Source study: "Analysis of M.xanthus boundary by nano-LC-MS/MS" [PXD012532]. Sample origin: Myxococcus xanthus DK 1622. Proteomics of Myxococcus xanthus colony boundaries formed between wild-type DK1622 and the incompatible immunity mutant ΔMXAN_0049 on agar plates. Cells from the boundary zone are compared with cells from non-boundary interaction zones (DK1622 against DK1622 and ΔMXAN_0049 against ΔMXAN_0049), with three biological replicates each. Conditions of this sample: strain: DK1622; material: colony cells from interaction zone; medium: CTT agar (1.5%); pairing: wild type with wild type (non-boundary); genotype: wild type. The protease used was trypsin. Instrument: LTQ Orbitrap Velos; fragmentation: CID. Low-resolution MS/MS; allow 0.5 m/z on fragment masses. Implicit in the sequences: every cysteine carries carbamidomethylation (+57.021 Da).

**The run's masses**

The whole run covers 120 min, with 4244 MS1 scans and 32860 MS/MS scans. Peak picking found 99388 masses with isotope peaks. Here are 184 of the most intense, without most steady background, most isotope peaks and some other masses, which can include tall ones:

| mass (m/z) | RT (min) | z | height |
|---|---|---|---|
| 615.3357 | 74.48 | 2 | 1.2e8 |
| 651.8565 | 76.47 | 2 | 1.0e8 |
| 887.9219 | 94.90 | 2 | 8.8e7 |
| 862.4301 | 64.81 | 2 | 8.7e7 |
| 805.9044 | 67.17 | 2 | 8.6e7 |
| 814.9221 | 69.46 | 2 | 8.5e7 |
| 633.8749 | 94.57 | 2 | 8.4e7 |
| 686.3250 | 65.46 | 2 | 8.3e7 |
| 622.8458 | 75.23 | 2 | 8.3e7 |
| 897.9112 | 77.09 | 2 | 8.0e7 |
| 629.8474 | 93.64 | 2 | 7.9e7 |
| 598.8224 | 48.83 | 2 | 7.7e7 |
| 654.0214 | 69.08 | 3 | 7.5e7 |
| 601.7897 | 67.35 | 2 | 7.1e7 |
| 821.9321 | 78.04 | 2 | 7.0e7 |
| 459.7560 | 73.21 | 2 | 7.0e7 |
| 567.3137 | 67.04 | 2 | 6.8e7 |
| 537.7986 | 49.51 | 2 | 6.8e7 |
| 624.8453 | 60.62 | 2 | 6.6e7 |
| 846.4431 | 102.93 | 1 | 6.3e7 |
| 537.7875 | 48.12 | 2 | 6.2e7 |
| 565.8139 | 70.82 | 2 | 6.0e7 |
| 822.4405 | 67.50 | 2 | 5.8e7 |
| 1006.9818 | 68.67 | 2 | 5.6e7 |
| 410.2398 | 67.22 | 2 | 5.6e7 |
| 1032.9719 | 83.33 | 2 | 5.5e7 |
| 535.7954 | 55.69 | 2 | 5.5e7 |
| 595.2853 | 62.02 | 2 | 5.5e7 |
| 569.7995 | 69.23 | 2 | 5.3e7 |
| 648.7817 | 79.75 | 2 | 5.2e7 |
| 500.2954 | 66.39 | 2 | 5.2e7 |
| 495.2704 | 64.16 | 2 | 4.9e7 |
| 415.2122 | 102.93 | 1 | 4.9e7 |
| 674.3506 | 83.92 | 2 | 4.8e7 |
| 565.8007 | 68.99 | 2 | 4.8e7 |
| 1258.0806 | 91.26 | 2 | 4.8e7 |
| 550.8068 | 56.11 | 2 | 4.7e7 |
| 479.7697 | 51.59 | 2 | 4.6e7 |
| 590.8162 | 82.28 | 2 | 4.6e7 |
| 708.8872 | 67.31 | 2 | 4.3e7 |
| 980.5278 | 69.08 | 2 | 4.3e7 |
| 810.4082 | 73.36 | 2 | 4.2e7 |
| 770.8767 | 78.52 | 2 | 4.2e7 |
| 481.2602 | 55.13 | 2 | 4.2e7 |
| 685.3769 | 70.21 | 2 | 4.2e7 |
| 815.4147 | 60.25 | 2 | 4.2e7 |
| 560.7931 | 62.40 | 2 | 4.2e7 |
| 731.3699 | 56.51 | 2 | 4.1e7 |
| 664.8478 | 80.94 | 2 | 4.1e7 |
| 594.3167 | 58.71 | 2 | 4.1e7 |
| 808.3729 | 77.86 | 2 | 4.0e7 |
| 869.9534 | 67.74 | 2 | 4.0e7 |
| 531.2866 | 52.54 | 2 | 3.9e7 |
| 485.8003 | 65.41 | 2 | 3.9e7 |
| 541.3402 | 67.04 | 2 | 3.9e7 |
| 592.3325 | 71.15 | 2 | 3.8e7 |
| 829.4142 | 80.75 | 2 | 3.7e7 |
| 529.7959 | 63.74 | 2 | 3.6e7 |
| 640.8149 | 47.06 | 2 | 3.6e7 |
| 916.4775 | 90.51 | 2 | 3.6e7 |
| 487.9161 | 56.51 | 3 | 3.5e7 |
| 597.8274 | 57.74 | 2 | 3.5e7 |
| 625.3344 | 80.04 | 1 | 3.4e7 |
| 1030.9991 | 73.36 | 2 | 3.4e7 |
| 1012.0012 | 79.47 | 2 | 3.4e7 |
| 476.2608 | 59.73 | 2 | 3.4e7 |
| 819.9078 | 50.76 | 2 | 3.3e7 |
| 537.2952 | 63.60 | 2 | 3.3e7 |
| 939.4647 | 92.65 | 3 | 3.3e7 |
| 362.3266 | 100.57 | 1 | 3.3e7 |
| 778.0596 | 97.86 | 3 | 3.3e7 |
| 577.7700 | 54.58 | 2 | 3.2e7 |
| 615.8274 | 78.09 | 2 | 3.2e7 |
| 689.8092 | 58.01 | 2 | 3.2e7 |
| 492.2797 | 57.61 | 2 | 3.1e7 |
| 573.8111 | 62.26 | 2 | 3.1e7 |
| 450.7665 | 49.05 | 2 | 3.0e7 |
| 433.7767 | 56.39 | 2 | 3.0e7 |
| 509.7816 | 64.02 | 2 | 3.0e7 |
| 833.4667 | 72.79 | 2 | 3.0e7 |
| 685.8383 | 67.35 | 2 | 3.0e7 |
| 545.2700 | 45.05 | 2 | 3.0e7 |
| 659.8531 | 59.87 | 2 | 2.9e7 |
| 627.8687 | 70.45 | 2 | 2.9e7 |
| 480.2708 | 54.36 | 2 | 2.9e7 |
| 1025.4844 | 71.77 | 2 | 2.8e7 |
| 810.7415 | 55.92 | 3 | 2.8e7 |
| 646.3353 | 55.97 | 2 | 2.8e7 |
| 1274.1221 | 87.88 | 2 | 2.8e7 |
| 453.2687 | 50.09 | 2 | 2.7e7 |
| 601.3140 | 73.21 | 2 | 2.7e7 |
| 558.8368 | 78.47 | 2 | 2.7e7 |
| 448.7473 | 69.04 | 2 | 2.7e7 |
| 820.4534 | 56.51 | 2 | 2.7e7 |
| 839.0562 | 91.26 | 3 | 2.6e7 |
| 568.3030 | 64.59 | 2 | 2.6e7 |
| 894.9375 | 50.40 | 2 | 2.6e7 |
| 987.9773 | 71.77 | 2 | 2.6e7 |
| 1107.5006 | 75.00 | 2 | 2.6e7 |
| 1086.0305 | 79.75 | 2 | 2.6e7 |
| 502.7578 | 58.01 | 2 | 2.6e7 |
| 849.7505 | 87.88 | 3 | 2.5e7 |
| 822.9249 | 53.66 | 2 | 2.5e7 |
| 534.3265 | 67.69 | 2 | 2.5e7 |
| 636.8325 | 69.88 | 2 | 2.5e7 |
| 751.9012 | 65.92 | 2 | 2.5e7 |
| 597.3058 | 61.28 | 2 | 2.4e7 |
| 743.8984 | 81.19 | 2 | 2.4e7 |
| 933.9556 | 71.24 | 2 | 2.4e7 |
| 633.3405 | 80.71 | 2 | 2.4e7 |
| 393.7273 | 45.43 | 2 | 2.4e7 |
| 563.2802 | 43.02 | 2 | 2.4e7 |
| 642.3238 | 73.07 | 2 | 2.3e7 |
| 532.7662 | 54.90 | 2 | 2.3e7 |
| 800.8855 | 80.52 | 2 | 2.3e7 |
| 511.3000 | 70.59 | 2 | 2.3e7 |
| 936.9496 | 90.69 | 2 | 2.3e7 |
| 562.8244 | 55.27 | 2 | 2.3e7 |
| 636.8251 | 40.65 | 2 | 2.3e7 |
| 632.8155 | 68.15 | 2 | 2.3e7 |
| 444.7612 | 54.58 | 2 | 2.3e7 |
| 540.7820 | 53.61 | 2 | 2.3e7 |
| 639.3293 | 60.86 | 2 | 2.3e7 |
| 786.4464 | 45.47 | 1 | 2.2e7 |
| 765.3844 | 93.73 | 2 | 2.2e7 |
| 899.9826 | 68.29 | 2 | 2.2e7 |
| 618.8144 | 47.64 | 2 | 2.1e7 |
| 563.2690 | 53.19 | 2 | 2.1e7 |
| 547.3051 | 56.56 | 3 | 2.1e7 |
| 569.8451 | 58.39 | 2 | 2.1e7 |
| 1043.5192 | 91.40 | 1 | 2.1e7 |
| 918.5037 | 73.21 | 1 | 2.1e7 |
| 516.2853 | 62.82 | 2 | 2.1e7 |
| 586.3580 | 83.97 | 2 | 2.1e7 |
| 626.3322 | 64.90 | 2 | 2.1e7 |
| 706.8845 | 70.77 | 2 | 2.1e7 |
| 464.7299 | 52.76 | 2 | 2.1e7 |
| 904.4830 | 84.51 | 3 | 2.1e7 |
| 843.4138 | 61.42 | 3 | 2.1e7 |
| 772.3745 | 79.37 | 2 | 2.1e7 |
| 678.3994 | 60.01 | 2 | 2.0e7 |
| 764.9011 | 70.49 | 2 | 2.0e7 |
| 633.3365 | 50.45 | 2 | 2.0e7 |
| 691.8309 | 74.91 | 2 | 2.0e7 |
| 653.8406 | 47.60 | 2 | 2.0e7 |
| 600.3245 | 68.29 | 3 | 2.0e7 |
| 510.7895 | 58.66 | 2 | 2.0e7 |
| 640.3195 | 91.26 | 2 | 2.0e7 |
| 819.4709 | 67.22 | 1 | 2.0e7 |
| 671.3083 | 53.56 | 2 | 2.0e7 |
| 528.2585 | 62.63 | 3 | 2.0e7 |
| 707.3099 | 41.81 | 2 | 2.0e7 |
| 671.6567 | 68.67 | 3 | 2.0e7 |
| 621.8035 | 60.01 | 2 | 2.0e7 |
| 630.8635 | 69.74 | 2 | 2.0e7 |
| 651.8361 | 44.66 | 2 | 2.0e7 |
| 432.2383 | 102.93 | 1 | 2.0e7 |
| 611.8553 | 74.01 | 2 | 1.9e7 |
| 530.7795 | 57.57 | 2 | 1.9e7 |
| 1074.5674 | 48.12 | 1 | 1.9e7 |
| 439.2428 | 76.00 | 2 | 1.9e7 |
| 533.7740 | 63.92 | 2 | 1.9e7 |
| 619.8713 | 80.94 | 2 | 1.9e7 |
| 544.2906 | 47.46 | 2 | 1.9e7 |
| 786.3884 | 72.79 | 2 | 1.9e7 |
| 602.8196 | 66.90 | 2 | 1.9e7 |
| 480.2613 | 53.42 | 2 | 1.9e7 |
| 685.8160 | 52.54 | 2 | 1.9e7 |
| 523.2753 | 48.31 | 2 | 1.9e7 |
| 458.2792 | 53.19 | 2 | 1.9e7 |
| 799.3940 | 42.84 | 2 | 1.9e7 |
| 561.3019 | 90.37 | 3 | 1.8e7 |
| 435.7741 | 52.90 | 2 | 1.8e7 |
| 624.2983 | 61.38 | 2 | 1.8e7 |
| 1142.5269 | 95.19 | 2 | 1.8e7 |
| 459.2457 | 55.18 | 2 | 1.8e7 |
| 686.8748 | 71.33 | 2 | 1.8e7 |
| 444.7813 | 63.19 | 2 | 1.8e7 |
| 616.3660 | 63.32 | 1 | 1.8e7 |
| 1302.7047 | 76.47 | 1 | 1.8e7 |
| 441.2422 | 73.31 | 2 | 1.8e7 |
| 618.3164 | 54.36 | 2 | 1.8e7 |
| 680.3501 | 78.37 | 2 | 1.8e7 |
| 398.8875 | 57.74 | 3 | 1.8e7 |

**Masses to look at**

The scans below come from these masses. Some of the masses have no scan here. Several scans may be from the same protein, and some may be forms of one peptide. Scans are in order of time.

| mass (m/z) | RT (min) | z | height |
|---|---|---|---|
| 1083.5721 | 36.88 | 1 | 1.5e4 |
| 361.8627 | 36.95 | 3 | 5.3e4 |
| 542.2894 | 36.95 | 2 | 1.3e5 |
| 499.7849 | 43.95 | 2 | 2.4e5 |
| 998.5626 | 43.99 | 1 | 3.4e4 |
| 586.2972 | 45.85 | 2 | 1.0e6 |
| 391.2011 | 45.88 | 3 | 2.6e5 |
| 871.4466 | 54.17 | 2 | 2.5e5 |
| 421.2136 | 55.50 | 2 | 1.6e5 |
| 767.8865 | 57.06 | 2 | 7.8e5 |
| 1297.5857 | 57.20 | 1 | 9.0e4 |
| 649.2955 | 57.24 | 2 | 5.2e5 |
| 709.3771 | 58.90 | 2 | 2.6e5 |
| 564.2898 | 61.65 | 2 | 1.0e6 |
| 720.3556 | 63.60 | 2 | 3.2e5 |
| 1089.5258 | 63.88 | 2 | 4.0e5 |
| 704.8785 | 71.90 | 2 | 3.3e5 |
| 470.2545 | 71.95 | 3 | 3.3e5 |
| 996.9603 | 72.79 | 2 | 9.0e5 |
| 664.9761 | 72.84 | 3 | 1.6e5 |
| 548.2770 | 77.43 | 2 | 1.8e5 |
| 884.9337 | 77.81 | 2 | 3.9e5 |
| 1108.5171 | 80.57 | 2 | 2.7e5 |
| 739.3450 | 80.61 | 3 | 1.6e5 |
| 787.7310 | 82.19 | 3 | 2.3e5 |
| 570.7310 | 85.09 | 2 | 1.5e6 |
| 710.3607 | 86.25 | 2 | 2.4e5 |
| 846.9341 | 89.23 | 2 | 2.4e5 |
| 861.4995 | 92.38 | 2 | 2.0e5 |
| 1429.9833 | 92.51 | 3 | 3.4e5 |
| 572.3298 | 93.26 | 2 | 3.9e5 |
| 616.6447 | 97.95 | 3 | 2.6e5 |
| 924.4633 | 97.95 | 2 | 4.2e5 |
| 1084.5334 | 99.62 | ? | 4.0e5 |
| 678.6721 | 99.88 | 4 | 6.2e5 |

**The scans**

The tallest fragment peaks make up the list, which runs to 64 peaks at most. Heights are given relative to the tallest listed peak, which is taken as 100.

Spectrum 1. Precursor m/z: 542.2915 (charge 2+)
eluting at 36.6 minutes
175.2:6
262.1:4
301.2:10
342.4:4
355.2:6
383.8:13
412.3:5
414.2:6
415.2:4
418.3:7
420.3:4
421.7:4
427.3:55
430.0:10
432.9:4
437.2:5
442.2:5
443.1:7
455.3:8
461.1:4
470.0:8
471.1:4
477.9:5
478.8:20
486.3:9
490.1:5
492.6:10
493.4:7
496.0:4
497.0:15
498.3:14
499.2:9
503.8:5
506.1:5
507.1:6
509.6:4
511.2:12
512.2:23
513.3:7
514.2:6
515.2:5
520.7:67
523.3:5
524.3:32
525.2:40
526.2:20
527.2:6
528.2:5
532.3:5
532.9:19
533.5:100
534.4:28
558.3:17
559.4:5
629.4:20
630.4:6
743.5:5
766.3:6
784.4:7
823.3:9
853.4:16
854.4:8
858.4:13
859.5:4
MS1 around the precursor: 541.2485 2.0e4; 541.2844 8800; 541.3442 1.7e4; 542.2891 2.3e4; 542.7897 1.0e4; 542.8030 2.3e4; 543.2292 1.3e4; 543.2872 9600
Sequence: VMSHANAVVR 0.99
Protein: ABC transporter, ATP-binding protein (MXAN_2430, Q1D9M3)
Marked peaks:
* 175.2 = y(1)
* 355.2 = y(3)-18
* 383.8 = y(7)(2+)
* 427.3 = y(8)(2+)
* 437.2 = b(4)-18
* 492.6 = y(9)(2+)
* 498.3 = a(5)
* 533.5 = parent-18(2+)
* 558.3 = y(5)
* 559.4 = y(5) M+1
* 629.4 = y(6)
* 630.4 = y(6) M+1
* 766.3 = y(7)
* 853.4 = y(8)
* 854.4 = y(8) M+1

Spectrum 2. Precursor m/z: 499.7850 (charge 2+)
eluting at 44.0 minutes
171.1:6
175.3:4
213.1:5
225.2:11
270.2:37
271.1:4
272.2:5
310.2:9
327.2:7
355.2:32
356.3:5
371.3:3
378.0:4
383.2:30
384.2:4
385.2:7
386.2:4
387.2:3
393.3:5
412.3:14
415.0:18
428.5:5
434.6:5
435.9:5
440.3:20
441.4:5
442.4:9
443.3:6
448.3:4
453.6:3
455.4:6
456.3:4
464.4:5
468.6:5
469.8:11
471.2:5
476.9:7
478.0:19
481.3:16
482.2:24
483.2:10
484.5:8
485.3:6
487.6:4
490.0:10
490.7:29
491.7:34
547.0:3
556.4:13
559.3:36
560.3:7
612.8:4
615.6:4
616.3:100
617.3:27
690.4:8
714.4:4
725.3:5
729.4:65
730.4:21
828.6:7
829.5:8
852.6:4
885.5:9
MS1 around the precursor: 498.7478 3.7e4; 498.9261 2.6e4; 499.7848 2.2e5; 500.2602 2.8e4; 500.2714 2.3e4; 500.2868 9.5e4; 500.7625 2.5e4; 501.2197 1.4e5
Sequence: IGVIGPNGSGK 0.99
Protein: Energy-dependent translational throttle protein EttA (mac1, Q1DEU5)
Marked peaks:
* 171.1 = b(2)
* 270.2 = b(3)
* 355.2 = a(4)
* 383.2 = b(4)
* 384.2 = b(4) M+1
* 412.3 = a(5)
* 415.0 = y(9)(2+)
* 440.3 = b(5)
* 441.4 = b(5) M+1
* 490.7 = parent-18(2+)
* 491.7 = parent-17(2+)
* 559.3 = y(6)
* 560.3 = y(6) M+1
* 616.3 = y(7)
* 617.3 = y(7) M+1
* 690.4 = b(8)-18
* 729.4 = y(8)
* 730.4 = y(8) M+1
* 828.6 = y(9)
* 852.6 = b(10)
* 885.5 = y(10)

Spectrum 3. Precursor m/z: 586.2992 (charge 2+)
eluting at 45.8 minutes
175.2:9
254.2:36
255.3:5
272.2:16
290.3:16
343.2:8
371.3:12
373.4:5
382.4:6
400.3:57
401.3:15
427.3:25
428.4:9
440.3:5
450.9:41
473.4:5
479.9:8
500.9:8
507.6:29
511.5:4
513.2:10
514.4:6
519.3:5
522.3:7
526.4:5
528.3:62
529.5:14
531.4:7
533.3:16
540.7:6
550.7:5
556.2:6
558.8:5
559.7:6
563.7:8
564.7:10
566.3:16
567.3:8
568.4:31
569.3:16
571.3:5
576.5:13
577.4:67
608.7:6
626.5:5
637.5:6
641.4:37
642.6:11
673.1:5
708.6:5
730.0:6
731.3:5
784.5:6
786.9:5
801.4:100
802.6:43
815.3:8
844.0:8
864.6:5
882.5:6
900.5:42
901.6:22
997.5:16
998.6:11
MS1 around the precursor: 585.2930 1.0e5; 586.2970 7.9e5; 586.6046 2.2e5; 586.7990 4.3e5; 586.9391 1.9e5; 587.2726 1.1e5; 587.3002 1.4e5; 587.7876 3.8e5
Sequence: GTIVCITHDR 0.99
Protein: Energy-dependent translational throttle protein EttA (mac1, Q1DEU5)
Marked peaks:
* 175.2 = y(1)
* 254.2 = b(3)-18
* 272.2 = b(3)
* 290.3 = y(2)
* 343.2 = a(4)
* 371.3 = b(4)
* 427.3 = y(3)
* 428.4 = y(3) M+1
* 450.9 = y(7)(2+)
* 507.6 = y(8)(2+)
* 513.2 = b(5)-18
* 528.3 = y(4)
* 531.4 = b(5)
* 577.4 = parent-18(2+)
* 626.5 = b(6)-18
* 641.4 = y(5)
* 801.4 = y(6)
* 802.6 = y(6) M+1
* 864.6 = b(8)-18
* 900.5 = y(7)
* 901.6 = y(7) M+1
* 997.5 = b(9)
* 998.6 = b(9) M+1

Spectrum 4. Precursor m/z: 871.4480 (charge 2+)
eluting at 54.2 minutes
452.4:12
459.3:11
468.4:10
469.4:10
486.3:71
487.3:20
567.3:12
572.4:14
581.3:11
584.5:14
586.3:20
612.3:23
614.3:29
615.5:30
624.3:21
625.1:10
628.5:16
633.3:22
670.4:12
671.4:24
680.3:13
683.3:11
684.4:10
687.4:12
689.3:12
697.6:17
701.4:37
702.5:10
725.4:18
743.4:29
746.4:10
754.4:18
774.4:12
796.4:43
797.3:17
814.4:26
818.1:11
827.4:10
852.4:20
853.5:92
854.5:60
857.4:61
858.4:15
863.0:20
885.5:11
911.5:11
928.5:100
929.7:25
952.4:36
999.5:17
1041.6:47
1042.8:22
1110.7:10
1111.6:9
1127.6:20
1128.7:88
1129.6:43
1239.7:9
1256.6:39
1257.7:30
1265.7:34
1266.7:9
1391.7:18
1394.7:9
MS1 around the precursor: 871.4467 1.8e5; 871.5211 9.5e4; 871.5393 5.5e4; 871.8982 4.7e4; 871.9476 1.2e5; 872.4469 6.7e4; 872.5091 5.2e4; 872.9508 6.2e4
Sequence: AYIEHSIANQEPLTR 0.99
Protein: Histidine--tRNA ligase (hisS, Q1D613)
Marked peaks:
* 459.3 = b(4)-18
* 486.3 = y(4)
* 487.3 = y(4) M+1
* 586.3 = a(5)
* 614.3 = b(5)
* 615.5 = y(5)
* 633.3 = y(11)(2+)
* 683.3 = b(6)-18
* 701.4 = b(6)
* 702.5 = b(6) M+1
* 725.4 = y(6)-18
* 743.4 = y(6)
* 754.4 = y(13)(2+)
* 796.4 = b(7)-18
* 797.3 = b(7)-18 M+1
* 814.4 = b(7)
* 857.4 = y(7)
* 858.4 = y(7) M+1
* 885.5 = b(8)
* 928.5 = y(8)
* 929.7 = y(8) M+1
* 999.5 = b(9)
* 1041.6 = y(9)
* 1042.8 = y(9) M+1
* 1127.6 = b(10)
* 1128.7 = y(10)
* 1129.6 = y(10) M+1
* 1256.6 = b(11)
* 1257.7 = b(11) M+1
* 1265.7 = y(11)
* 1266.7 = y(11) M+1
* 1394.7 = y(12)

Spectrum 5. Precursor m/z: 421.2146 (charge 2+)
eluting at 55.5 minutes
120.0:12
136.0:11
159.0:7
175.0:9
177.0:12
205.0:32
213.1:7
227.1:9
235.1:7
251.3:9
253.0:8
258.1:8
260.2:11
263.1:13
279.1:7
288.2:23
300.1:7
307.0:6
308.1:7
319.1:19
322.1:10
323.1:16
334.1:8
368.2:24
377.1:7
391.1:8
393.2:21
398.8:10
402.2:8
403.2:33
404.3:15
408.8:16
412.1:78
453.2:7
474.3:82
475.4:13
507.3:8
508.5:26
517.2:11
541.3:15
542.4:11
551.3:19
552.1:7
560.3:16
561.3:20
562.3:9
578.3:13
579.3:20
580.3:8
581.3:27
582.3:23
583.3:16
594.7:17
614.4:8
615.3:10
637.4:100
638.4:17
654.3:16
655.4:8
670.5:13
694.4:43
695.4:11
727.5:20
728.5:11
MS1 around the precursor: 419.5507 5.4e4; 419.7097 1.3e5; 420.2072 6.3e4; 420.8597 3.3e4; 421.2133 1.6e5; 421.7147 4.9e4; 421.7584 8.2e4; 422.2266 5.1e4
Sequence: FGYGEIR 0.70
Protein: Histidine--tRNA ligase (hisS, Q1D613), if the peptide is right
Marked peaks:
* 136.0 = imm(Y)
* 175.0 = y(1)
* 205.0 = b(2)
* 288.2 = y(2)
* 319.1 = y(5)(2+)
* 368.2 = b(3)
* 412.1 = parent-18(2+)
* 474.3 = y(4)
* 475.4 = y(4) M+1
* 637.4 = y(5)
* 638.4 = y(5) M+1
* 694.4 = y(6)
* 695.4 = y(6) M+1

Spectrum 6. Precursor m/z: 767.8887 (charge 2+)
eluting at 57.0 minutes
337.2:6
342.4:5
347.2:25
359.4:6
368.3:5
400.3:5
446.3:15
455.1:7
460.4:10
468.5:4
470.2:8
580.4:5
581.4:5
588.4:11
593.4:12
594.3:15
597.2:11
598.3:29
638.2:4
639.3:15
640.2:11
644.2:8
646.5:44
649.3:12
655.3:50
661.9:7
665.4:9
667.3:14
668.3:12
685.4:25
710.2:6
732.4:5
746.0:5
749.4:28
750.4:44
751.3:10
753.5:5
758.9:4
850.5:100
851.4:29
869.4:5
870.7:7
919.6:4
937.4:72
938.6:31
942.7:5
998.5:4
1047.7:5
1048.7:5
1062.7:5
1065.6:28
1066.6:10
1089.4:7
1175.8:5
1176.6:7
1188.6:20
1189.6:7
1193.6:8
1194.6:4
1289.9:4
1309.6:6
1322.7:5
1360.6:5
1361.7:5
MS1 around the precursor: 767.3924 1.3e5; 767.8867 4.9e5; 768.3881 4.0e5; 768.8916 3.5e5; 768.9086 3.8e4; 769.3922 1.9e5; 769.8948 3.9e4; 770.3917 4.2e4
Sequence: VLEQQSPCFVTAR 0.99
Protein: Uncharacterized protein (MXAN_0048, Q1DG92)
Marked peaks:
* 347.2 = y(3)
* 446.3 = y(4)
* 460.4 = y(8)-18(2+)
* 470.2 = b(4)
* 580.4 = b(5)-18
* 581.4 = b(5)-17
* 588.4 = y(10)-18(2+)
* 593.4 = y(5)
* 597.2 = y(10)(2+)
* 598.3 = b(5)
* 661.9 = y(11)(2+)
* 667.3 = b(6)-18
* 685.4 = b(6)
* 753.5 = y(6)
* 850.5 = y(7)
* 851.4 = y(7) M+1
* 919.6 = y(8)-18
* 937.4 = y(8)
* 1047.7 = y(9)-18
* 1065.6 = y(9)
* 1066.6 = y(9) M+1
* 1089.4 = b(9)
* 1176.6 = y(10)-17
* 1188.6 = b(10)
* 1189.6 = b(10) M+1
* 1193.6 = y(10)
* 1194.6 = y(10) M+1
* 1322.7 = y(11)
* 1360.6 = b(12)
* 1361.7 = b(12) M+1

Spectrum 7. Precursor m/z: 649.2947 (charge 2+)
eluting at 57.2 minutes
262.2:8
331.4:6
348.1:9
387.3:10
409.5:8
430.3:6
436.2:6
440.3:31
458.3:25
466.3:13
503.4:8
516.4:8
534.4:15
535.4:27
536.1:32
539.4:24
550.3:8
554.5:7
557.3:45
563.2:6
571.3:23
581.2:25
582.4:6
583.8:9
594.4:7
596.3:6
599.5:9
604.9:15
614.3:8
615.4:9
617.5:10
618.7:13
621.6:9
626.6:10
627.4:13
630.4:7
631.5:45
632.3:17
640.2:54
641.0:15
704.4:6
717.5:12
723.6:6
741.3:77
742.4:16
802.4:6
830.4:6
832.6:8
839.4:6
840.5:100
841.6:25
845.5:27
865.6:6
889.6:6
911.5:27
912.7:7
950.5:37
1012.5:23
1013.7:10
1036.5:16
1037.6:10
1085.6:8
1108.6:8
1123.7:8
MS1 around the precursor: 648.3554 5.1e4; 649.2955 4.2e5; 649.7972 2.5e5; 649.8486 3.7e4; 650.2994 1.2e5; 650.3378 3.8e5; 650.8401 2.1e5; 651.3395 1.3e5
Sequence: GVETAVCDGFSR 0.99
Protein: Formate--tetrahydrofolate ligase (fhs, Q1DFW5)
Marked peaks:
* 262.2 = y(2)
* 387.3 = b(4)
* 430.3 = a(5)
* 440.3 = b(5)-18
* 458.3 = b(5)
* 466.3 = y(4)
* 539.4 = b(6)-18
* 557.3 = b(6)
* 571.3 = y(10)(2+)
* 581.2 = y(5)
* 640.2 = parent-18(2+)
* 741.3 = y(6)
* 742.4 = y(6) M+1
* 840.5 = y(7)
* 841.6 = y(7) M+1
* 889.6 = b(9)
* 911.5 = y(8)
* 912.7 = y(8) M+1
* 1012.5 = y(9)
* 1013.7 = y(9) M+1
* 1036.5 = b(10)
* 1037.6 = b(10) M+1

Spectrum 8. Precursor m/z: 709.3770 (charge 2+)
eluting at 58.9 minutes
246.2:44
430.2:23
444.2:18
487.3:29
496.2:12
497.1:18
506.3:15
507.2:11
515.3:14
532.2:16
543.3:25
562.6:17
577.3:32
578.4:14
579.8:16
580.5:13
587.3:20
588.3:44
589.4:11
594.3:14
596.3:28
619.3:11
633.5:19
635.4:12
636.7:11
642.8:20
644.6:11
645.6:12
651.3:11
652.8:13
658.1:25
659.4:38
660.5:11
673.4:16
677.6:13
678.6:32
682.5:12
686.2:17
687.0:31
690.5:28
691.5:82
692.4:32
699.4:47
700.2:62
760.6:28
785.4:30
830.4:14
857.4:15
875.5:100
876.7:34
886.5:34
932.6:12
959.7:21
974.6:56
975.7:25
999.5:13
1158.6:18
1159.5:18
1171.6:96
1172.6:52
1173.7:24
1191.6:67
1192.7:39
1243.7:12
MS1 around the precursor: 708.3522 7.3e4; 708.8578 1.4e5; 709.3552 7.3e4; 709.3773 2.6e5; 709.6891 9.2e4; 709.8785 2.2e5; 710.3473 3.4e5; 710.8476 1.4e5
Sequence: LIGCVDTATGGVVR 0.99
Protein: ABC transporter, ATP-binding protein (MXAN_2430, Q1D9M3)
Marked peaks:
* 430.2 = y(4)
* 444.2 = b(4)
* 487.3 = y(5)
* 515.3 = a(5)
* 543.3 = b(5)
* 588.3 = y(6)
* 589.4 = y(6) M+1
* 596.3 = y(12)(2+)
* 652.8 = y(13)(2+)
* 659.4 = y(7)
* 660.5 = y(7) M+1
* 700.2 = parent-18(2+)
* 830.4 = b(8)
* 857.4 = y(9)-18
* 875.5 = y(9)
* 974.6 = y(10)
* 975.7 = y(10) M+1
* 1191.6 = y(12)
* 1192.7 = y(12) M+1
* 1243.7 = b(13)

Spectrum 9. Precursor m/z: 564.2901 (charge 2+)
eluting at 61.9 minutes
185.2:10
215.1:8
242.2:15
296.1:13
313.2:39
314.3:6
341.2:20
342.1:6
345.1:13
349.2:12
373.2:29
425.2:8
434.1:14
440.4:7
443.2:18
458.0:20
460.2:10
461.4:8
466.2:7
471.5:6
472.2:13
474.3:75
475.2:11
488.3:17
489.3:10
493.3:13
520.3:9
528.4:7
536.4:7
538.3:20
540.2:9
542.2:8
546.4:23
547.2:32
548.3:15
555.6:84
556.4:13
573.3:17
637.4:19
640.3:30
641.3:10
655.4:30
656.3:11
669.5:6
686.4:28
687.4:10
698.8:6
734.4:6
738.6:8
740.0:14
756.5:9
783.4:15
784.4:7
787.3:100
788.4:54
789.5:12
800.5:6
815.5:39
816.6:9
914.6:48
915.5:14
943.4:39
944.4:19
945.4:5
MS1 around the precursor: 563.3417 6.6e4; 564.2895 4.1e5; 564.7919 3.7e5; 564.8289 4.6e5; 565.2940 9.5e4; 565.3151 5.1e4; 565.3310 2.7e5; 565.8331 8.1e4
Sequence: LAGVFGGYSEK 0.65
Protein: Proton/peptide symporter family protein (MXAN_2607, Q1D947), if the peptide is right
Marked peaks:
* 185.2 = b(2)
* 242.2 = b(3)
* 313.2 = a(4)
* 341.2 = b(4)
* 345.1 = y(3)-18
* 472.2 = y(9)(2+)
* 488.3 = b(5)
* 555.6 = parent-18(2+)
* 640.3 = y(6)
* 641.3 = y(6) M+1
* 787.3 = y(7)
* 788.4 = y(7) M+1
* 943.4 = y(9)
* 944.4 = y(9) M+1

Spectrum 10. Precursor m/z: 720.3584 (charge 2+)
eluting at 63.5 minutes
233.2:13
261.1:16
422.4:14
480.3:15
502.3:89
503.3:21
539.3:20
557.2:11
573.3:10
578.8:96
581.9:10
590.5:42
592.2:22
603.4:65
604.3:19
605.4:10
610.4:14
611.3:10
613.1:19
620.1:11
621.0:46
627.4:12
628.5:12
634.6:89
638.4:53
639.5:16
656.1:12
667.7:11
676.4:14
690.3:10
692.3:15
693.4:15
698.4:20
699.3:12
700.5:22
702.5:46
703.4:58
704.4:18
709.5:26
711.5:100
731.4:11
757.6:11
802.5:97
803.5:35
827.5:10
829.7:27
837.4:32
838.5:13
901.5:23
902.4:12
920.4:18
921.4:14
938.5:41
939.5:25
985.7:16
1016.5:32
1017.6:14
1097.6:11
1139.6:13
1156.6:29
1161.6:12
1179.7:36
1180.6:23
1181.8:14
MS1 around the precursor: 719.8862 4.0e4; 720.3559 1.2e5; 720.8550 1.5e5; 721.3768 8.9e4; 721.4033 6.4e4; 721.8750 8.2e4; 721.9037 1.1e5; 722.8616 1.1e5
Sequence: FLYDVAQTPEEK 0.99
Protein: Formate--tetrahydrofolate ligase (fhs, Q1DFW5)
Marked peaks:
* 233.2 = a(2)
* 261.1 = b(2)
* 502.3 = y(4)
* 503.3 = y(4) M+1
* 539.3 = b(4)
* 590.5 = y(10)(2+)
* 603.4 = y(5)
* 604.3 = y(5) M+1
* 610.4 = a(5)
* 638.4 = b(5)
* 639.5 = b(5) M+1
* 709.5 = b(6)
* 711.5 = parent-18(2+)
* 731.4 = y(6)
* 802.5 = y(7)
* 803.5 = y(7) M+1
* 837.4 = b(7)
* 838.5 = b(7) M+1
* 901.5 = y(8)
* 902.4 = y(8) M+1
* 920.4 = b(8)-18
* 938.5 = b(8)
* 939.5 = b(8) M+1
* 1016.5 = y(9)
* 1161.6 = y(10)-18
* 1179.7 = y(10)
* 1180.6 = y(10) M+1

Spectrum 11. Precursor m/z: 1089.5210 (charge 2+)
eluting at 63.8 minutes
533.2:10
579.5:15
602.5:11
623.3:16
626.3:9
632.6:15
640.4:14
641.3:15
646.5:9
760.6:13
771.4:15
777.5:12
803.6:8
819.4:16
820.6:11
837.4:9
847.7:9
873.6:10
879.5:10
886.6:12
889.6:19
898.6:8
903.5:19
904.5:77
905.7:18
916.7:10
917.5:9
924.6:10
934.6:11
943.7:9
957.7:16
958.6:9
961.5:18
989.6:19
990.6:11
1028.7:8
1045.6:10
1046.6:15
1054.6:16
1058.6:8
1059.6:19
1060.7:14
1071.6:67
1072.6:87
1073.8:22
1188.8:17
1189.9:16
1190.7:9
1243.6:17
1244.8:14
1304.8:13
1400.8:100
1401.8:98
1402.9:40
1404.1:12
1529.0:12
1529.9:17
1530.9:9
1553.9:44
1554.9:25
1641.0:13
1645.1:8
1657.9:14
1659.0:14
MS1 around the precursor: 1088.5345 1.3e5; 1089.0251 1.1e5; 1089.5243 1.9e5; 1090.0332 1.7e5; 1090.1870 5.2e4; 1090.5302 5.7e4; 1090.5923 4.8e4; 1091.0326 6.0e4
Sequence: MMTGVEKPDEGELNIGETVK selected as M+1 0.60
Protein: Energy-dependent translational throttle protein EttA (mac1, Q1DEU5), if the peptide is right
Marked peaks:
* 533.2 = y(5)
* 646.5 = y(6)
* 760.6 = y(7)
* 777.5 = b(7)
* 873.6 = y(8)
* 961.5 = a(9)
* 989.6 = b(9)
* 990.6 = b(9) M+1
* 1059.6 = y(10)
* 1060.7 = y(10) M+1
* 1188.8 = y(11)
* 1189.9 = y(11) M+1
* 1304.8 = b(12)
* 1400.8 = y(13)
* 1401.8 = y(13) M+1
* 1529.0 = y(14)
* 1657.9 = y(15)
* 1659.0 = y(15) M+1

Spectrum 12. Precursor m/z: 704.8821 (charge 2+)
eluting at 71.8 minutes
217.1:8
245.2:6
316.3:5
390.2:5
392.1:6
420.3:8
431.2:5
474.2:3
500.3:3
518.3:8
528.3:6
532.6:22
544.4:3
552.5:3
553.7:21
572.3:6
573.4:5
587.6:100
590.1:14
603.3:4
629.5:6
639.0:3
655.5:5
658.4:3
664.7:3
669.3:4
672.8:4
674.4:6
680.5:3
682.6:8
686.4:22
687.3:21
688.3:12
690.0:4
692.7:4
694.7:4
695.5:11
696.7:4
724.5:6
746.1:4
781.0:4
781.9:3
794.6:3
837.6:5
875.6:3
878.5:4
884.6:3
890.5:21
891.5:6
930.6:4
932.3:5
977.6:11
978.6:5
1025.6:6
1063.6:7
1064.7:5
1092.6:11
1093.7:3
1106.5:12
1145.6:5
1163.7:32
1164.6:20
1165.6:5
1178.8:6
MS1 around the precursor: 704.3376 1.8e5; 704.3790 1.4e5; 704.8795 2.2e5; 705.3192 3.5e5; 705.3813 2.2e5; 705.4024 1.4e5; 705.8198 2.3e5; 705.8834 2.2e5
Sequence: VMDPELHIDLVK 0.99
Protein: Iron-sulfur cluster carrier protein (MXAN_3803, Q1D5T8)
Marked peaks:
* 474.2 = y(4)
* 532.6 = y(9)(2+)
* 544.4 = a(5)
* 572.3 = b(5)
* 587.6 = y(5)
* 590.1 = y(10)(2+)
* 724.5 = y(6)
* 837.6 = y(7)
* 1063.6 = y(9)
* 1064.7 = y(9) M+1
* 1145.6 = b(10)-18
* 1163.7 = b(10)
* 1164.6 = b(10) M+1
* 1178.8 = y(10)

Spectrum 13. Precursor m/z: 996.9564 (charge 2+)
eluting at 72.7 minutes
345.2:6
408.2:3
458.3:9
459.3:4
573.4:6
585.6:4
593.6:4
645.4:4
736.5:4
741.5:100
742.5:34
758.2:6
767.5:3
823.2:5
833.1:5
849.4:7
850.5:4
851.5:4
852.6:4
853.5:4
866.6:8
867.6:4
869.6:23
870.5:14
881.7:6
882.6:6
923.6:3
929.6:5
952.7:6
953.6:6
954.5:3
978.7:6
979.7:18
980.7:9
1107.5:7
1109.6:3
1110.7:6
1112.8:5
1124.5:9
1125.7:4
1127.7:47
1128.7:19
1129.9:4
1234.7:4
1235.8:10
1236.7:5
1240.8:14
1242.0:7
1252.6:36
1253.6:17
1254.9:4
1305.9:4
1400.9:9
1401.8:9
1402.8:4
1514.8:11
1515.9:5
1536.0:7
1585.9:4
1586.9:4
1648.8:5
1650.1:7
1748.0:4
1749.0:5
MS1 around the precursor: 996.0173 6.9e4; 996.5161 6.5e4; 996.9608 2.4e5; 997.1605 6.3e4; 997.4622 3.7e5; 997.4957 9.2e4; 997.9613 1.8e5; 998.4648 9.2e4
Sequence: MFEANCIEEQPADIVAR 0.99
Protein: Uncharacterized protein (MXAN_0048, Q1DG92)
Marked peaks:
* 345.2 = y(3)
* 408.2 = b(3)
* 458.3 = y(4)
* 459.3 = y(4) M+1
* 573.4 = y(5)
* 736.5 = b(6)-17
* 741.5 = y(7)
* 742.5 = y(7) M+1
* 758.2 = y(13)(2+)
* 849.4 = b(7)-17
* 850.5 = b(7)-17 M+1
* 851.5 = y(8)-18
* 866.6 = b(7)
* 867.6 = b(7) M+1
* 869.6 = y(8)
* 870.5 = y(8) M+1
* 1107.5 = b(9)-17
* 1110.7 = y(10)-17
* 1124.5 = b(9)
* 1125.7 = b(9) M+1
* 1127.7 = y(10)
* 1128.7 = y(10) M+1
* 1234.7 = b(10)-18
* 1240.8 = y(11)
* 1242.0 = y(11) M+1
* 1252.6 = b(10)
* 1253.6 = b(10) M+1
* 1400.9 = y(12)
* 1401.8 = y(12) M+1
* 1514.8 = y(13)
* 1515.9 = y(13) M+1
* 1585.9 = y(14)
* 1586.9 = y(14) M+1
* 1648.8 = b(14)
* 1748.0 = b(15)
* 1749.0 = b(15) M+1

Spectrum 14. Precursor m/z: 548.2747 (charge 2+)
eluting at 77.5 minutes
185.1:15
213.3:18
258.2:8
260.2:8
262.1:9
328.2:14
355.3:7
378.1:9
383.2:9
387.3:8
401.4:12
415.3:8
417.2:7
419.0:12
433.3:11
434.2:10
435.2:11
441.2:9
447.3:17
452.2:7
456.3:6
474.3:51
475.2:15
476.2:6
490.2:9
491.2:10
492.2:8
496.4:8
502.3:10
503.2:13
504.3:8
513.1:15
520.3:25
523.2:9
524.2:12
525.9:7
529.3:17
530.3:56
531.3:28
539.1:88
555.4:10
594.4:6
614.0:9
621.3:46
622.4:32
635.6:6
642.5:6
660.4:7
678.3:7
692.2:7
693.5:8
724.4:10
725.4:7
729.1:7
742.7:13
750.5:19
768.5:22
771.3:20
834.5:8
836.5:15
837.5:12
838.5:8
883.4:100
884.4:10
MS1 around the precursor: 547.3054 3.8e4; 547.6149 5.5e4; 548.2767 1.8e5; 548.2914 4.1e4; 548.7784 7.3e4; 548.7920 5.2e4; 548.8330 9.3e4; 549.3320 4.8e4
Sequence: LVDFFPDSR 0.99
Protein: Conserved domain protein (MXAN_5819, Q1D067)
Marked peaks:
* 185.1 = a(2)
* 213.3 = b(2)
* 262.1 = y(2)
* 328.2 = b(3)
* 447.3 = a(4)
* 456.3 = y(4)-18
* 474.3 = y(4)
* 539.1 = parent-18(2+)
* 594.4 = a(5)
* 621.3 = y(5)
* 768.5 = y(6)
* 834.5 = b(7)
* 883.4 = y(7)
* 884.4 = y(7) M+1

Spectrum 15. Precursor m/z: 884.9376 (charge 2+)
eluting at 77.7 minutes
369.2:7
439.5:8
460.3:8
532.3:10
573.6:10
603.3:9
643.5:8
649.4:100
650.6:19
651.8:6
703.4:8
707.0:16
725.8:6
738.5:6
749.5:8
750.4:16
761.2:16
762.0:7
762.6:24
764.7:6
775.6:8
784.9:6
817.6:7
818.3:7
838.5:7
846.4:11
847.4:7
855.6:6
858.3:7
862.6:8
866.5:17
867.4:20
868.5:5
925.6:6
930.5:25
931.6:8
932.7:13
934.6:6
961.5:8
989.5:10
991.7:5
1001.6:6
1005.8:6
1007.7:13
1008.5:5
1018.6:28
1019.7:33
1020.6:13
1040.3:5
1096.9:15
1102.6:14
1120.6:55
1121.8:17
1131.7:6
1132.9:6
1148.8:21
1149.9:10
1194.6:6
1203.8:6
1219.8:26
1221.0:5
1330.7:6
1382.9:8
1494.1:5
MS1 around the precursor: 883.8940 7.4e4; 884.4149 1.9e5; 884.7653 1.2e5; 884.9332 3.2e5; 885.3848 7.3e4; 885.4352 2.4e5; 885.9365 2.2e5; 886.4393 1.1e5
Sequence: EEGAYAESGLIPLYEK 0.99
Protein: Succinyl-diaminopimelate desuccinylase (MXAN_6777, Q1CXH9)
Marked peaks:
* 369.2 = b(4)-18
* 439.5 = y(3)
* 532.3 = b(5)-18
* 603.3 = b(6)-18
* 649.4 = y(5)
* 650.6 = y(5) M+1
* 750.4 = b(7)
* 762.6 = y(6)
* 932.7 = y(8)
* 989.5 = b(10)-18
* 1001.6 = y(9)-18
* 1019.7 = y(9)
* 1020.6 = y(9) M+1
* 1102.6 = b(11)-18
* 1120.6 = b(11)
* 1121.8 = b(11) M+1
* 1131.7 = y(10)-17
* 1148.8 = y(10)
* 1149.9 = y(10) M+1
* 1219.8 = y(11)
* 1330.7 = b(13)
* 1382.9 = y(12)

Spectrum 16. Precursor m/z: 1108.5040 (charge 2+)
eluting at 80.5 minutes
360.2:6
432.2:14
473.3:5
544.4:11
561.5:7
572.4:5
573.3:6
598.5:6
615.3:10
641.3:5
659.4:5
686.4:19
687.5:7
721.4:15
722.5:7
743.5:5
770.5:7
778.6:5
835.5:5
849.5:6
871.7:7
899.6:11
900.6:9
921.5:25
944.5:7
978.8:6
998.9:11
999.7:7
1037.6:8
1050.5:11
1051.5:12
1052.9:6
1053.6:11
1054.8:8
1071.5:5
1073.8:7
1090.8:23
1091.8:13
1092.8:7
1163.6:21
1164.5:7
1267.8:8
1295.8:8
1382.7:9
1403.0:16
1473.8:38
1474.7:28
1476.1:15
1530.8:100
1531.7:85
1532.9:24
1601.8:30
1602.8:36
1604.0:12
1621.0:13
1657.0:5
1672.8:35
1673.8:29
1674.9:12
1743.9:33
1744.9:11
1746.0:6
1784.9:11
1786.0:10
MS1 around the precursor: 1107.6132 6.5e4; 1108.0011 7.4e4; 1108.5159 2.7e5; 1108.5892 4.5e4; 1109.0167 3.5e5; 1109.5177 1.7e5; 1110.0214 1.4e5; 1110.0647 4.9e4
Sequence: CQAIAAAGPNVLESLCEPCR 0.90
Protein: Histidine--tRNA ligase (hisS, Q1D613)
Marked peaks:
* 360.2 = b(3)
* 432.2 = y(3)
* 473.3 = b(4)
* 544.4 = b(5)
* 561.5 = y(4)
* 598.5 = b(6)-17
* 615.3 = b(6)
* 686.4 = b(7)
* 687.5 = b(7) M+1
* 721.4 = y(5)
* 722.5 = y(5) M+1
* 743.5 = b(8)
* 921.5 = y(7)
* 1050.5 = y(8)
* 1053.6 = b(11)
* 1054.8 = b(11) M+1
* 1163.6 = y(9)
* 1164.5 = y(9) M+1
* 1295.8 = b(13)
* 1382.7 = b(14)
* 1473.8 = y(12)
* 1474.7 = y(12) M+1
* 1530.8 = y(13)
* 1531.7 = y(13) M+1
* 1601.8 = y(14)
* 1602.8 = y(14) M+1
* 1672.8 = y(15)
* 1673.8 = y(15) M+1
* 1743.9 = y(16)
* 1744.9 = y(16) M+1
* 1784.9 = b(17)
* 1786.0 = b(17) M+1

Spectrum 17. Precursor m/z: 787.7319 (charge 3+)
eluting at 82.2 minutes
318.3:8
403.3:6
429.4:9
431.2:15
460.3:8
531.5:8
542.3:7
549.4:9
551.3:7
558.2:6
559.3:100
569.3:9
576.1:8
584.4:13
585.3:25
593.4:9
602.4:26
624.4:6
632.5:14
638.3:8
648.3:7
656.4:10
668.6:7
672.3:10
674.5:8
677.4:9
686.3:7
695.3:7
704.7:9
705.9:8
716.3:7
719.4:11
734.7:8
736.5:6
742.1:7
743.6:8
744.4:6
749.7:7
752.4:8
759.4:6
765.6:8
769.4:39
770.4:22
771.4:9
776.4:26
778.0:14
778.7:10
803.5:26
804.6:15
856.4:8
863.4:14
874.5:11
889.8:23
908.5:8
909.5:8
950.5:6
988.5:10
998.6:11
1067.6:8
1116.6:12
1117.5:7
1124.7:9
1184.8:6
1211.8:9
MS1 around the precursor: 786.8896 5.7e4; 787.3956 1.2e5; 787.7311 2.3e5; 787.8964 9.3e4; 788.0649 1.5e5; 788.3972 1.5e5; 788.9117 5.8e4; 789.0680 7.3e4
Sequence: AEVEFTDASPSGPVVAGNPLFQK selected as M+1 0.90
Protein: Succinyl-diaminopimelate desuccinylase (MXAN_6777, Q1CXH9)
Marked peaks:
* 429.4 = b(4)
* 558.2 = b(5)-18
* 576.1 = b(5)
* 585.3 = y(11)(2+)
* 632.5 = y(5)
* 677.4 = b(6)
* 705.9 = y(14)(2+)
* 749.7 = y(15)(2+)
* 803.5 = y(7)
* 804.6 = y(7) M+1
* 863.4 = b(8)
* 874.5 = y(8)
* 950.5 = b(9)
* 1116.6 = b(11)-18
* 1117.5 = b(11)-18 M+1

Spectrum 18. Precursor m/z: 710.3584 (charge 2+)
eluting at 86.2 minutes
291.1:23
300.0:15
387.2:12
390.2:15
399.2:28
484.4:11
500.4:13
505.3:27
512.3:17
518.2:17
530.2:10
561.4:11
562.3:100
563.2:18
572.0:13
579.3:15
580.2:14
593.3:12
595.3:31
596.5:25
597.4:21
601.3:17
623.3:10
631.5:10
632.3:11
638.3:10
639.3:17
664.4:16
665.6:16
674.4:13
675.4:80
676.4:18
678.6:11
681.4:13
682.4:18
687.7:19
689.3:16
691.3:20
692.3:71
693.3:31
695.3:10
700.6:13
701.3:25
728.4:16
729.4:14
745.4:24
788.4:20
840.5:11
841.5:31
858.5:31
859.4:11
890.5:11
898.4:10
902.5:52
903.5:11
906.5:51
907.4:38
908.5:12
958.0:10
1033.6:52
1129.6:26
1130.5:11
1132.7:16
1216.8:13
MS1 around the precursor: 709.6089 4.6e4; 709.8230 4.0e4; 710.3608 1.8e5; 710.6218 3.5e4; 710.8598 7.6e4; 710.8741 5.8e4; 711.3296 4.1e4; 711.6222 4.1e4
Sequence: ASEVMNLIGDVSGK 0.99
Protein: Ribose-phosphate pyrophosphokinase (prs, Q1D294)
Marked peaks:
* 291.1 = y(3)
* 387.2 = b(4)
* 390.2 = y(4)
* 505.3 = y(5)
* 518.2 = b(5)
* 562.3 = y(6)
* 563.2 = y(6) M+1
* 631.5 = y(12)(2+)
* 632.3 = b(6)
* 675.4 = y(7)
* 676.4 = y(7) M+1
* 701.3 = parent-18(2+)
* 728.4 = b(7)-17
* 745.4 = b(7)
* 788.4 = y(8)
* 840.5 = b(8)-18
* 858.5 = b(8)
* 859.4 = b(8) M+1
* 898.4 = b(9)-17
* 902.5 = y(9)
* 903.5 = y(9) M+1
* 1033.6 = y(10)
* 1129.6 = b(11)
* 1130.5 = b(11) M+1
* 1132.7 = y(11)

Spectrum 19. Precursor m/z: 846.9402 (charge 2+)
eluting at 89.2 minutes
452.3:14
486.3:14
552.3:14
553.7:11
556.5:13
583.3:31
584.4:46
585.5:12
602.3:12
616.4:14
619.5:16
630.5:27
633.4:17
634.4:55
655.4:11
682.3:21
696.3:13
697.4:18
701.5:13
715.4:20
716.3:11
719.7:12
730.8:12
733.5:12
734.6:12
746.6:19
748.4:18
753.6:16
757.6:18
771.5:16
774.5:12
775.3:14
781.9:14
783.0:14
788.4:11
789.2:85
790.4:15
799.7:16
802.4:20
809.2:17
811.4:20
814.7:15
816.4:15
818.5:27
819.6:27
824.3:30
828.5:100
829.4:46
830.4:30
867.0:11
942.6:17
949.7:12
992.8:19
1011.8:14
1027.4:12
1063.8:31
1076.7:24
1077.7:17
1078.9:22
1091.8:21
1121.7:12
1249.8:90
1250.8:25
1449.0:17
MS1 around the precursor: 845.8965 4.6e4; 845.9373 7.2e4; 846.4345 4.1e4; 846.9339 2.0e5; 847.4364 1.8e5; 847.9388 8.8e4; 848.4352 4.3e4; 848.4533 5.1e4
Sequence: not identified

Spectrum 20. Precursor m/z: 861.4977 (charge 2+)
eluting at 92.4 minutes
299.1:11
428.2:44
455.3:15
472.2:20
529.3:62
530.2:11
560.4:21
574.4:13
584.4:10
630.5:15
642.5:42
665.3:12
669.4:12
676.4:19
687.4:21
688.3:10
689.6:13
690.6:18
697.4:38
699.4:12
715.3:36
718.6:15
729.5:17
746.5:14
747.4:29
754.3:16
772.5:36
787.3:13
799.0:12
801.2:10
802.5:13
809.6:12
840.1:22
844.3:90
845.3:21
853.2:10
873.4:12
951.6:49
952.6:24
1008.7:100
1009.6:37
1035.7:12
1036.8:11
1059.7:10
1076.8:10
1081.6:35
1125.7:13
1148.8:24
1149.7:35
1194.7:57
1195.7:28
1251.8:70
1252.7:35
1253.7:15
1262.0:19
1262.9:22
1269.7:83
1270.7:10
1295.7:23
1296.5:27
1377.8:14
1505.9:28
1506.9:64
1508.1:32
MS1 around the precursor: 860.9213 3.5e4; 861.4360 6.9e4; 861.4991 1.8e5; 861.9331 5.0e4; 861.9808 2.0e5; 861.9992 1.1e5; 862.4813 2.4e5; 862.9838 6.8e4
Sequence: ILLEKPDLLLLDEPT 0.85
Protein: Energy-dependent translational throttle protein EttA (mac1, Q1DEU5)
Marked peaks:
* 574.4 = y(5)
* 669.4 = y(6)-18
* 676.4 = b(6)-18
* 687.4 = y(6)
* 688.3 = y(6) M+1
* 809.6 = b(7)
* 1035.7 = b(9)
* 1125.7 = y(10)
* 1148.8 = b(10)
* 1262.0 = b(11)
* 1505.9 = b(13)

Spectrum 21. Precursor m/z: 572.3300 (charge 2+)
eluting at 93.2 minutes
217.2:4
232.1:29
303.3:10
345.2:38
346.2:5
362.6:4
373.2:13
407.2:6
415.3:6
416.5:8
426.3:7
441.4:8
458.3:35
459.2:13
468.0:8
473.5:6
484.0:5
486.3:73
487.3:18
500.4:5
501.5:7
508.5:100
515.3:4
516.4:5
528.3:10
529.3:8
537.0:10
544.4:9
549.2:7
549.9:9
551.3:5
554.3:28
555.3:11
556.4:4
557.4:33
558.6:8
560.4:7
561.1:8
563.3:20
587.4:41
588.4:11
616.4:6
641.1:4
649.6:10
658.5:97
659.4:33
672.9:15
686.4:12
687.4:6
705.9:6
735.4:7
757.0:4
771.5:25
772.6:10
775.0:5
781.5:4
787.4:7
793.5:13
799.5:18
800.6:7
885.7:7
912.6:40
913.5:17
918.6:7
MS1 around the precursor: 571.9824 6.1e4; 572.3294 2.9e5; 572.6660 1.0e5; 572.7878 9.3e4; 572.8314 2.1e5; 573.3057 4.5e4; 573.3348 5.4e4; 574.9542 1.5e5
Sequence: AGPFLAELLGR 0.99
Protein: Succinyl-diaminopimelate desuccinylase (MXAN_6777, Q1CXH9)
Marked peaks:
* 232.1 = y(2)
* 345.2 = y(3)
* 373.2 = b(4)
* 441.4 = y(4)-17
* 458.3 = y(4)
* 459.2 = y(4) M+1
* 486.3 = b(5)
* 487.3 = b(5) M+1
* 508.5 = y(9)(2+)
* 537.0 = y(10)(2+)
* 557.4 = b(6)
* 558.6 = b(6) M+1
* 563.3 = parent-18(2+)
* 587.4 = y(5)
* 588.4 = y(5) M+1
* 658.5 = y(6)
* 659.4 = y(6) M+1
* 686.4 = b(7)
* 687.4 = b(7) M+1
* 771.5 = y(7)
* 772.6 = y(7) M+1
* 781.5 = b(8)-18
* 799.5 = b(8)
* 800.6 = b(8) M+1
* 912.6 = b(9)
* 913.5 = b(9) M+1
* 918.6 = y(8)

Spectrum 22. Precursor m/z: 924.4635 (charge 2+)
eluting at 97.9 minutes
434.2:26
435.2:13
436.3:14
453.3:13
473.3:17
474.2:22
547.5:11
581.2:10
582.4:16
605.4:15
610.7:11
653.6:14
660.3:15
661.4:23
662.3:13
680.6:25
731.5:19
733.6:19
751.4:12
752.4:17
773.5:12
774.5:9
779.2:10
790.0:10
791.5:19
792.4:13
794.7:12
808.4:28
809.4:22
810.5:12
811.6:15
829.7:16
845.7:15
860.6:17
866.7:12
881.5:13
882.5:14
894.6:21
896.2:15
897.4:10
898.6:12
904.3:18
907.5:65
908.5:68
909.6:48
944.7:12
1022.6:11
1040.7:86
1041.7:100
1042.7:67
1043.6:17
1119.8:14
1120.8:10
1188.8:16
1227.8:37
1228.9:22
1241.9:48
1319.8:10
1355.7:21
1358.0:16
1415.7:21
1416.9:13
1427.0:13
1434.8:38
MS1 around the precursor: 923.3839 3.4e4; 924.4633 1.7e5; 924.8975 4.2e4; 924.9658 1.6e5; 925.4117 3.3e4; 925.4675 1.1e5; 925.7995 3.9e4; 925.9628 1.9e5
Sequence: FTDEEGEPVLALIGAMR 0.90
Protein: Uncharacterized protein (MXAN_0048, Q1DG92)
Marked peaks:
* 434.2 = y(4)
* 547.5 = y(5)
* 661.4 = b(6)-18
* 662.3 = b(6)-18 M+1
* 731.5 = y(7)
* 808.4 = b(7)
* 1040.7 = y(10)
* 1355.7 = y(13)

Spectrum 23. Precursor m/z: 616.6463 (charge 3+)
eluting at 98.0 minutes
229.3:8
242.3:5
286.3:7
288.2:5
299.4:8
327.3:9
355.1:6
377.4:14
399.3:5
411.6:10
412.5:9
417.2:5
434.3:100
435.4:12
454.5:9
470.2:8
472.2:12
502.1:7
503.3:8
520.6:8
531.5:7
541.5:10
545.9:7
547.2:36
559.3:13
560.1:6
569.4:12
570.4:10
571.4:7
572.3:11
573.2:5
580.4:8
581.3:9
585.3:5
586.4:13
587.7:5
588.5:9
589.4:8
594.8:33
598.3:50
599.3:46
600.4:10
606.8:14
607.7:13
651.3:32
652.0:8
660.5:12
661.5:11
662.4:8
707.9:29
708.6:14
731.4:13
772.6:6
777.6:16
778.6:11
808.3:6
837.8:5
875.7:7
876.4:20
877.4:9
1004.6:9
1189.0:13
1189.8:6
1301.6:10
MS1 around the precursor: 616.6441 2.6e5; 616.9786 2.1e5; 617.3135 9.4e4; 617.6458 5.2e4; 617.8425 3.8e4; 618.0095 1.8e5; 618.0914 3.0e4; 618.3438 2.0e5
The same neutral mass as scan 22, in a different charge state and at about the same time. The peaks in common include scan 22's b(7), y(4), y(5) and y(7).
Sequence: FTDEEGEPVLALIGAMR 0.99
Protein: Uncharacterized protein (MXAN_0048, Q1DG92)
Marked peaks:
* 288.2 = y(2)-18
* 377.4 = y(3)
* 417.2 = y(4)-17
* 434.3 = y(4)
* 435.4 = y(4) M+1
* 472.2 = y(9)(2+)
* 547.2 = y(5)
* 559.3 = b(10)(2+)
* 585.3 = y(11)(2+)
* 594.8 = b(11)(2+)
* 651.3 = b(12)(2+)
* 660.5 = y(6)
* 707.9 = b(13)(2+)
* 731.4 = y(7)
* 808.3 = b(7)
* 1004.6 = b(9)
* 1301.6 = b(12)

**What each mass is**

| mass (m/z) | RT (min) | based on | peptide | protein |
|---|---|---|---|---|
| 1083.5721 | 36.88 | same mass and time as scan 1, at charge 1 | VMSHANAVVR | ABC transporter, ATP-binding protein (Q1D9M3) |
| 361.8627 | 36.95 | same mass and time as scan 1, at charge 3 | VMSHANAVVR | ABC transporter, ATP-binding protein (Q1D9M3) |
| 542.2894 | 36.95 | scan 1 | VMSHANAVVR | ABC transporter, ATP-binding protein (Q1D9M3) |
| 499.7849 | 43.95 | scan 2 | IGVIGPNGSGK | mac1 |
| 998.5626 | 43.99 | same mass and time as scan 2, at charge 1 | IGVIGPNGSGK | mac1 |
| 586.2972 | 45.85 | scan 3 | GTIVCITHDR | mac1 |
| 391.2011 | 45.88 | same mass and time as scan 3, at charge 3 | GTIVCITHDR | mac1 |
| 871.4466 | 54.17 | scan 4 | AYIEHSIANQEPLTR | hisS |
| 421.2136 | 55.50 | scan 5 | FGYGEIR (uncertain) | hisS, if the peptide is right |
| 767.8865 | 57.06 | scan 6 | VLEQQSPCFVTAR | Uncharacterized protein (Q1DG92) |
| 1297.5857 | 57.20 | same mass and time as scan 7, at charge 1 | GVETAVCDGFSR | fhs |
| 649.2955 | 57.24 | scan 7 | GVETAVCDGFSR | fhs |
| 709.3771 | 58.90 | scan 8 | LIGCVDTATGGVVR | ABC transporter, ATP-binding protein (Q1D9M3) |
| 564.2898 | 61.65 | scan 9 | LAGVFGGYSEK (uncertain) | Proton/peptide symporter family protein (Q1D947), if the peptide is right |
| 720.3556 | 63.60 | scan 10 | FLYDVAQTPEEK | fhs |
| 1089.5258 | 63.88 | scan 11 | MMTGVEKPDEGELNIGETVK selected as M+1 (uncertain) | mac1, if the peptide is right |
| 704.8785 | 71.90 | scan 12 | VMDPELHIDLVK | Iron-sulfur cluster carrier protein (Q1D5T8) |
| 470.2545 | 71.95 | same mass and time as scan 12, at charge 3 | VMDPELHIDLVK | Iron-sulfur cluster carrier protein (Q1D5T8) |
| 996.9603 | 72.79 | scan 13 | MFEANCIEEQPADIVAR | Uncharacterized protein (Q1DG92) |
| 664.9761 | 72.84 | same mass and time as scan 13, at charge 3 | MFEANCIEEQPADIVAR | Uncharacterized protein (Q1DG92) |
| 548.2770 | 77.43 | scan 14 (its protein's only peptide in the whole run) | LVDFFPDSR | Conserved domain protein (Q1D067) (rests on one peptide) |
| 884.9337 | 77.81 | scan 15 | EEGAYAESGLIPLYEK | Succinyl-diaminopimelate desuccinylase (Q1CXH9) |
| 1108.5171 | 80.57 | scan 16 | CQAIAAAGPNVLESLCEPCR | hisS |
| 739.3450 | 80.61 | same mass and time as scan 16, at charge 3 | CQAIAAAGPNVLESLCEPCR | hisS |
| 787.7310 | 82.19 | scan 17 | AEVEFTDASPSGPVVAGNPLFQK selected as M+1 | Succinyl-diaminopimelate desuccinylase (Q1CXH9) |
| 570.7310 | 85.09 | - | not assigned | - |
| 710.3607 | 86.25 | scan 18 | ASEVMNLIGDVSGK | prs |
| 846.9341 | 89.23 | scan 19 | not assigned | - |
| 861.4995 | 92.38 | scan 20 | ILLEKPDLLLLDEPT | mac1 |
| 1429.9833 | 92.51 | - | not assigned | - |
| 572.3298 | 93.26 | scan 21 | AGPFLAELLGR | Succinyl-diaminopimelate desuccinylase (Q1CXH9) |
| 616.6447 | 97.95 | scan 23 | FTDEEGEPVLALIGAMR | Uncharacterized protein (Q1DG92) |
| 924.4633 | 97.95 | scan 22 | FTDEEGEPVLALIGAMR | Uncharacterized protein (Q1DG92) |
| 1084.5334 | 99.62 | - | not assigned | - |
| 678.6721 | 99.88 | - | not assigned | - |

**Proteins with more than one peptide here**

- Scans 1 and 8: 2 peptides of ABC transporter, ATP-binding protein (MXAN_2430, Q1D9M3). These scans cover residues 59-72 and 214-223 of its 247 residues.
- Scans 2, 3 and 20: 3 peptides of Energy-dependent translational throttle protein EttA (mac1, Q1DEU5). These scans cover residues 35-45, 178-192 and 212-221 of its 559 residues. Scan 11 may belong here too.
- Scans 4 and 16: 2 peptides of Histidine--tRNA ligase (hisS, Q1D613). These scans cover residues 91-105 and 215-234 of its 425 residues. Scan 5 may belong here too.
- Scans 6, 13, 22 and 23: 3 peptides of Uncharacterized protein (MXAN_0048, Q1DG92). These scans cover residues 1-30 and 87-103 of its 118 residues.
- Scans 7 and 10: 2 peptides of Formate--tetrahydrofolate ligase (fhs, Q1DFW5). These scans cover residues 389-400 and 428-439 of its 551 residues.
- Scans 15, 17 and 21: 3 peptides of Succinyl-diaminopimelate desuccinylase (MXAN_6777, Q1CXH9). These scans cover residues 132-147, 201-211 and 274-296 of its 362 residues.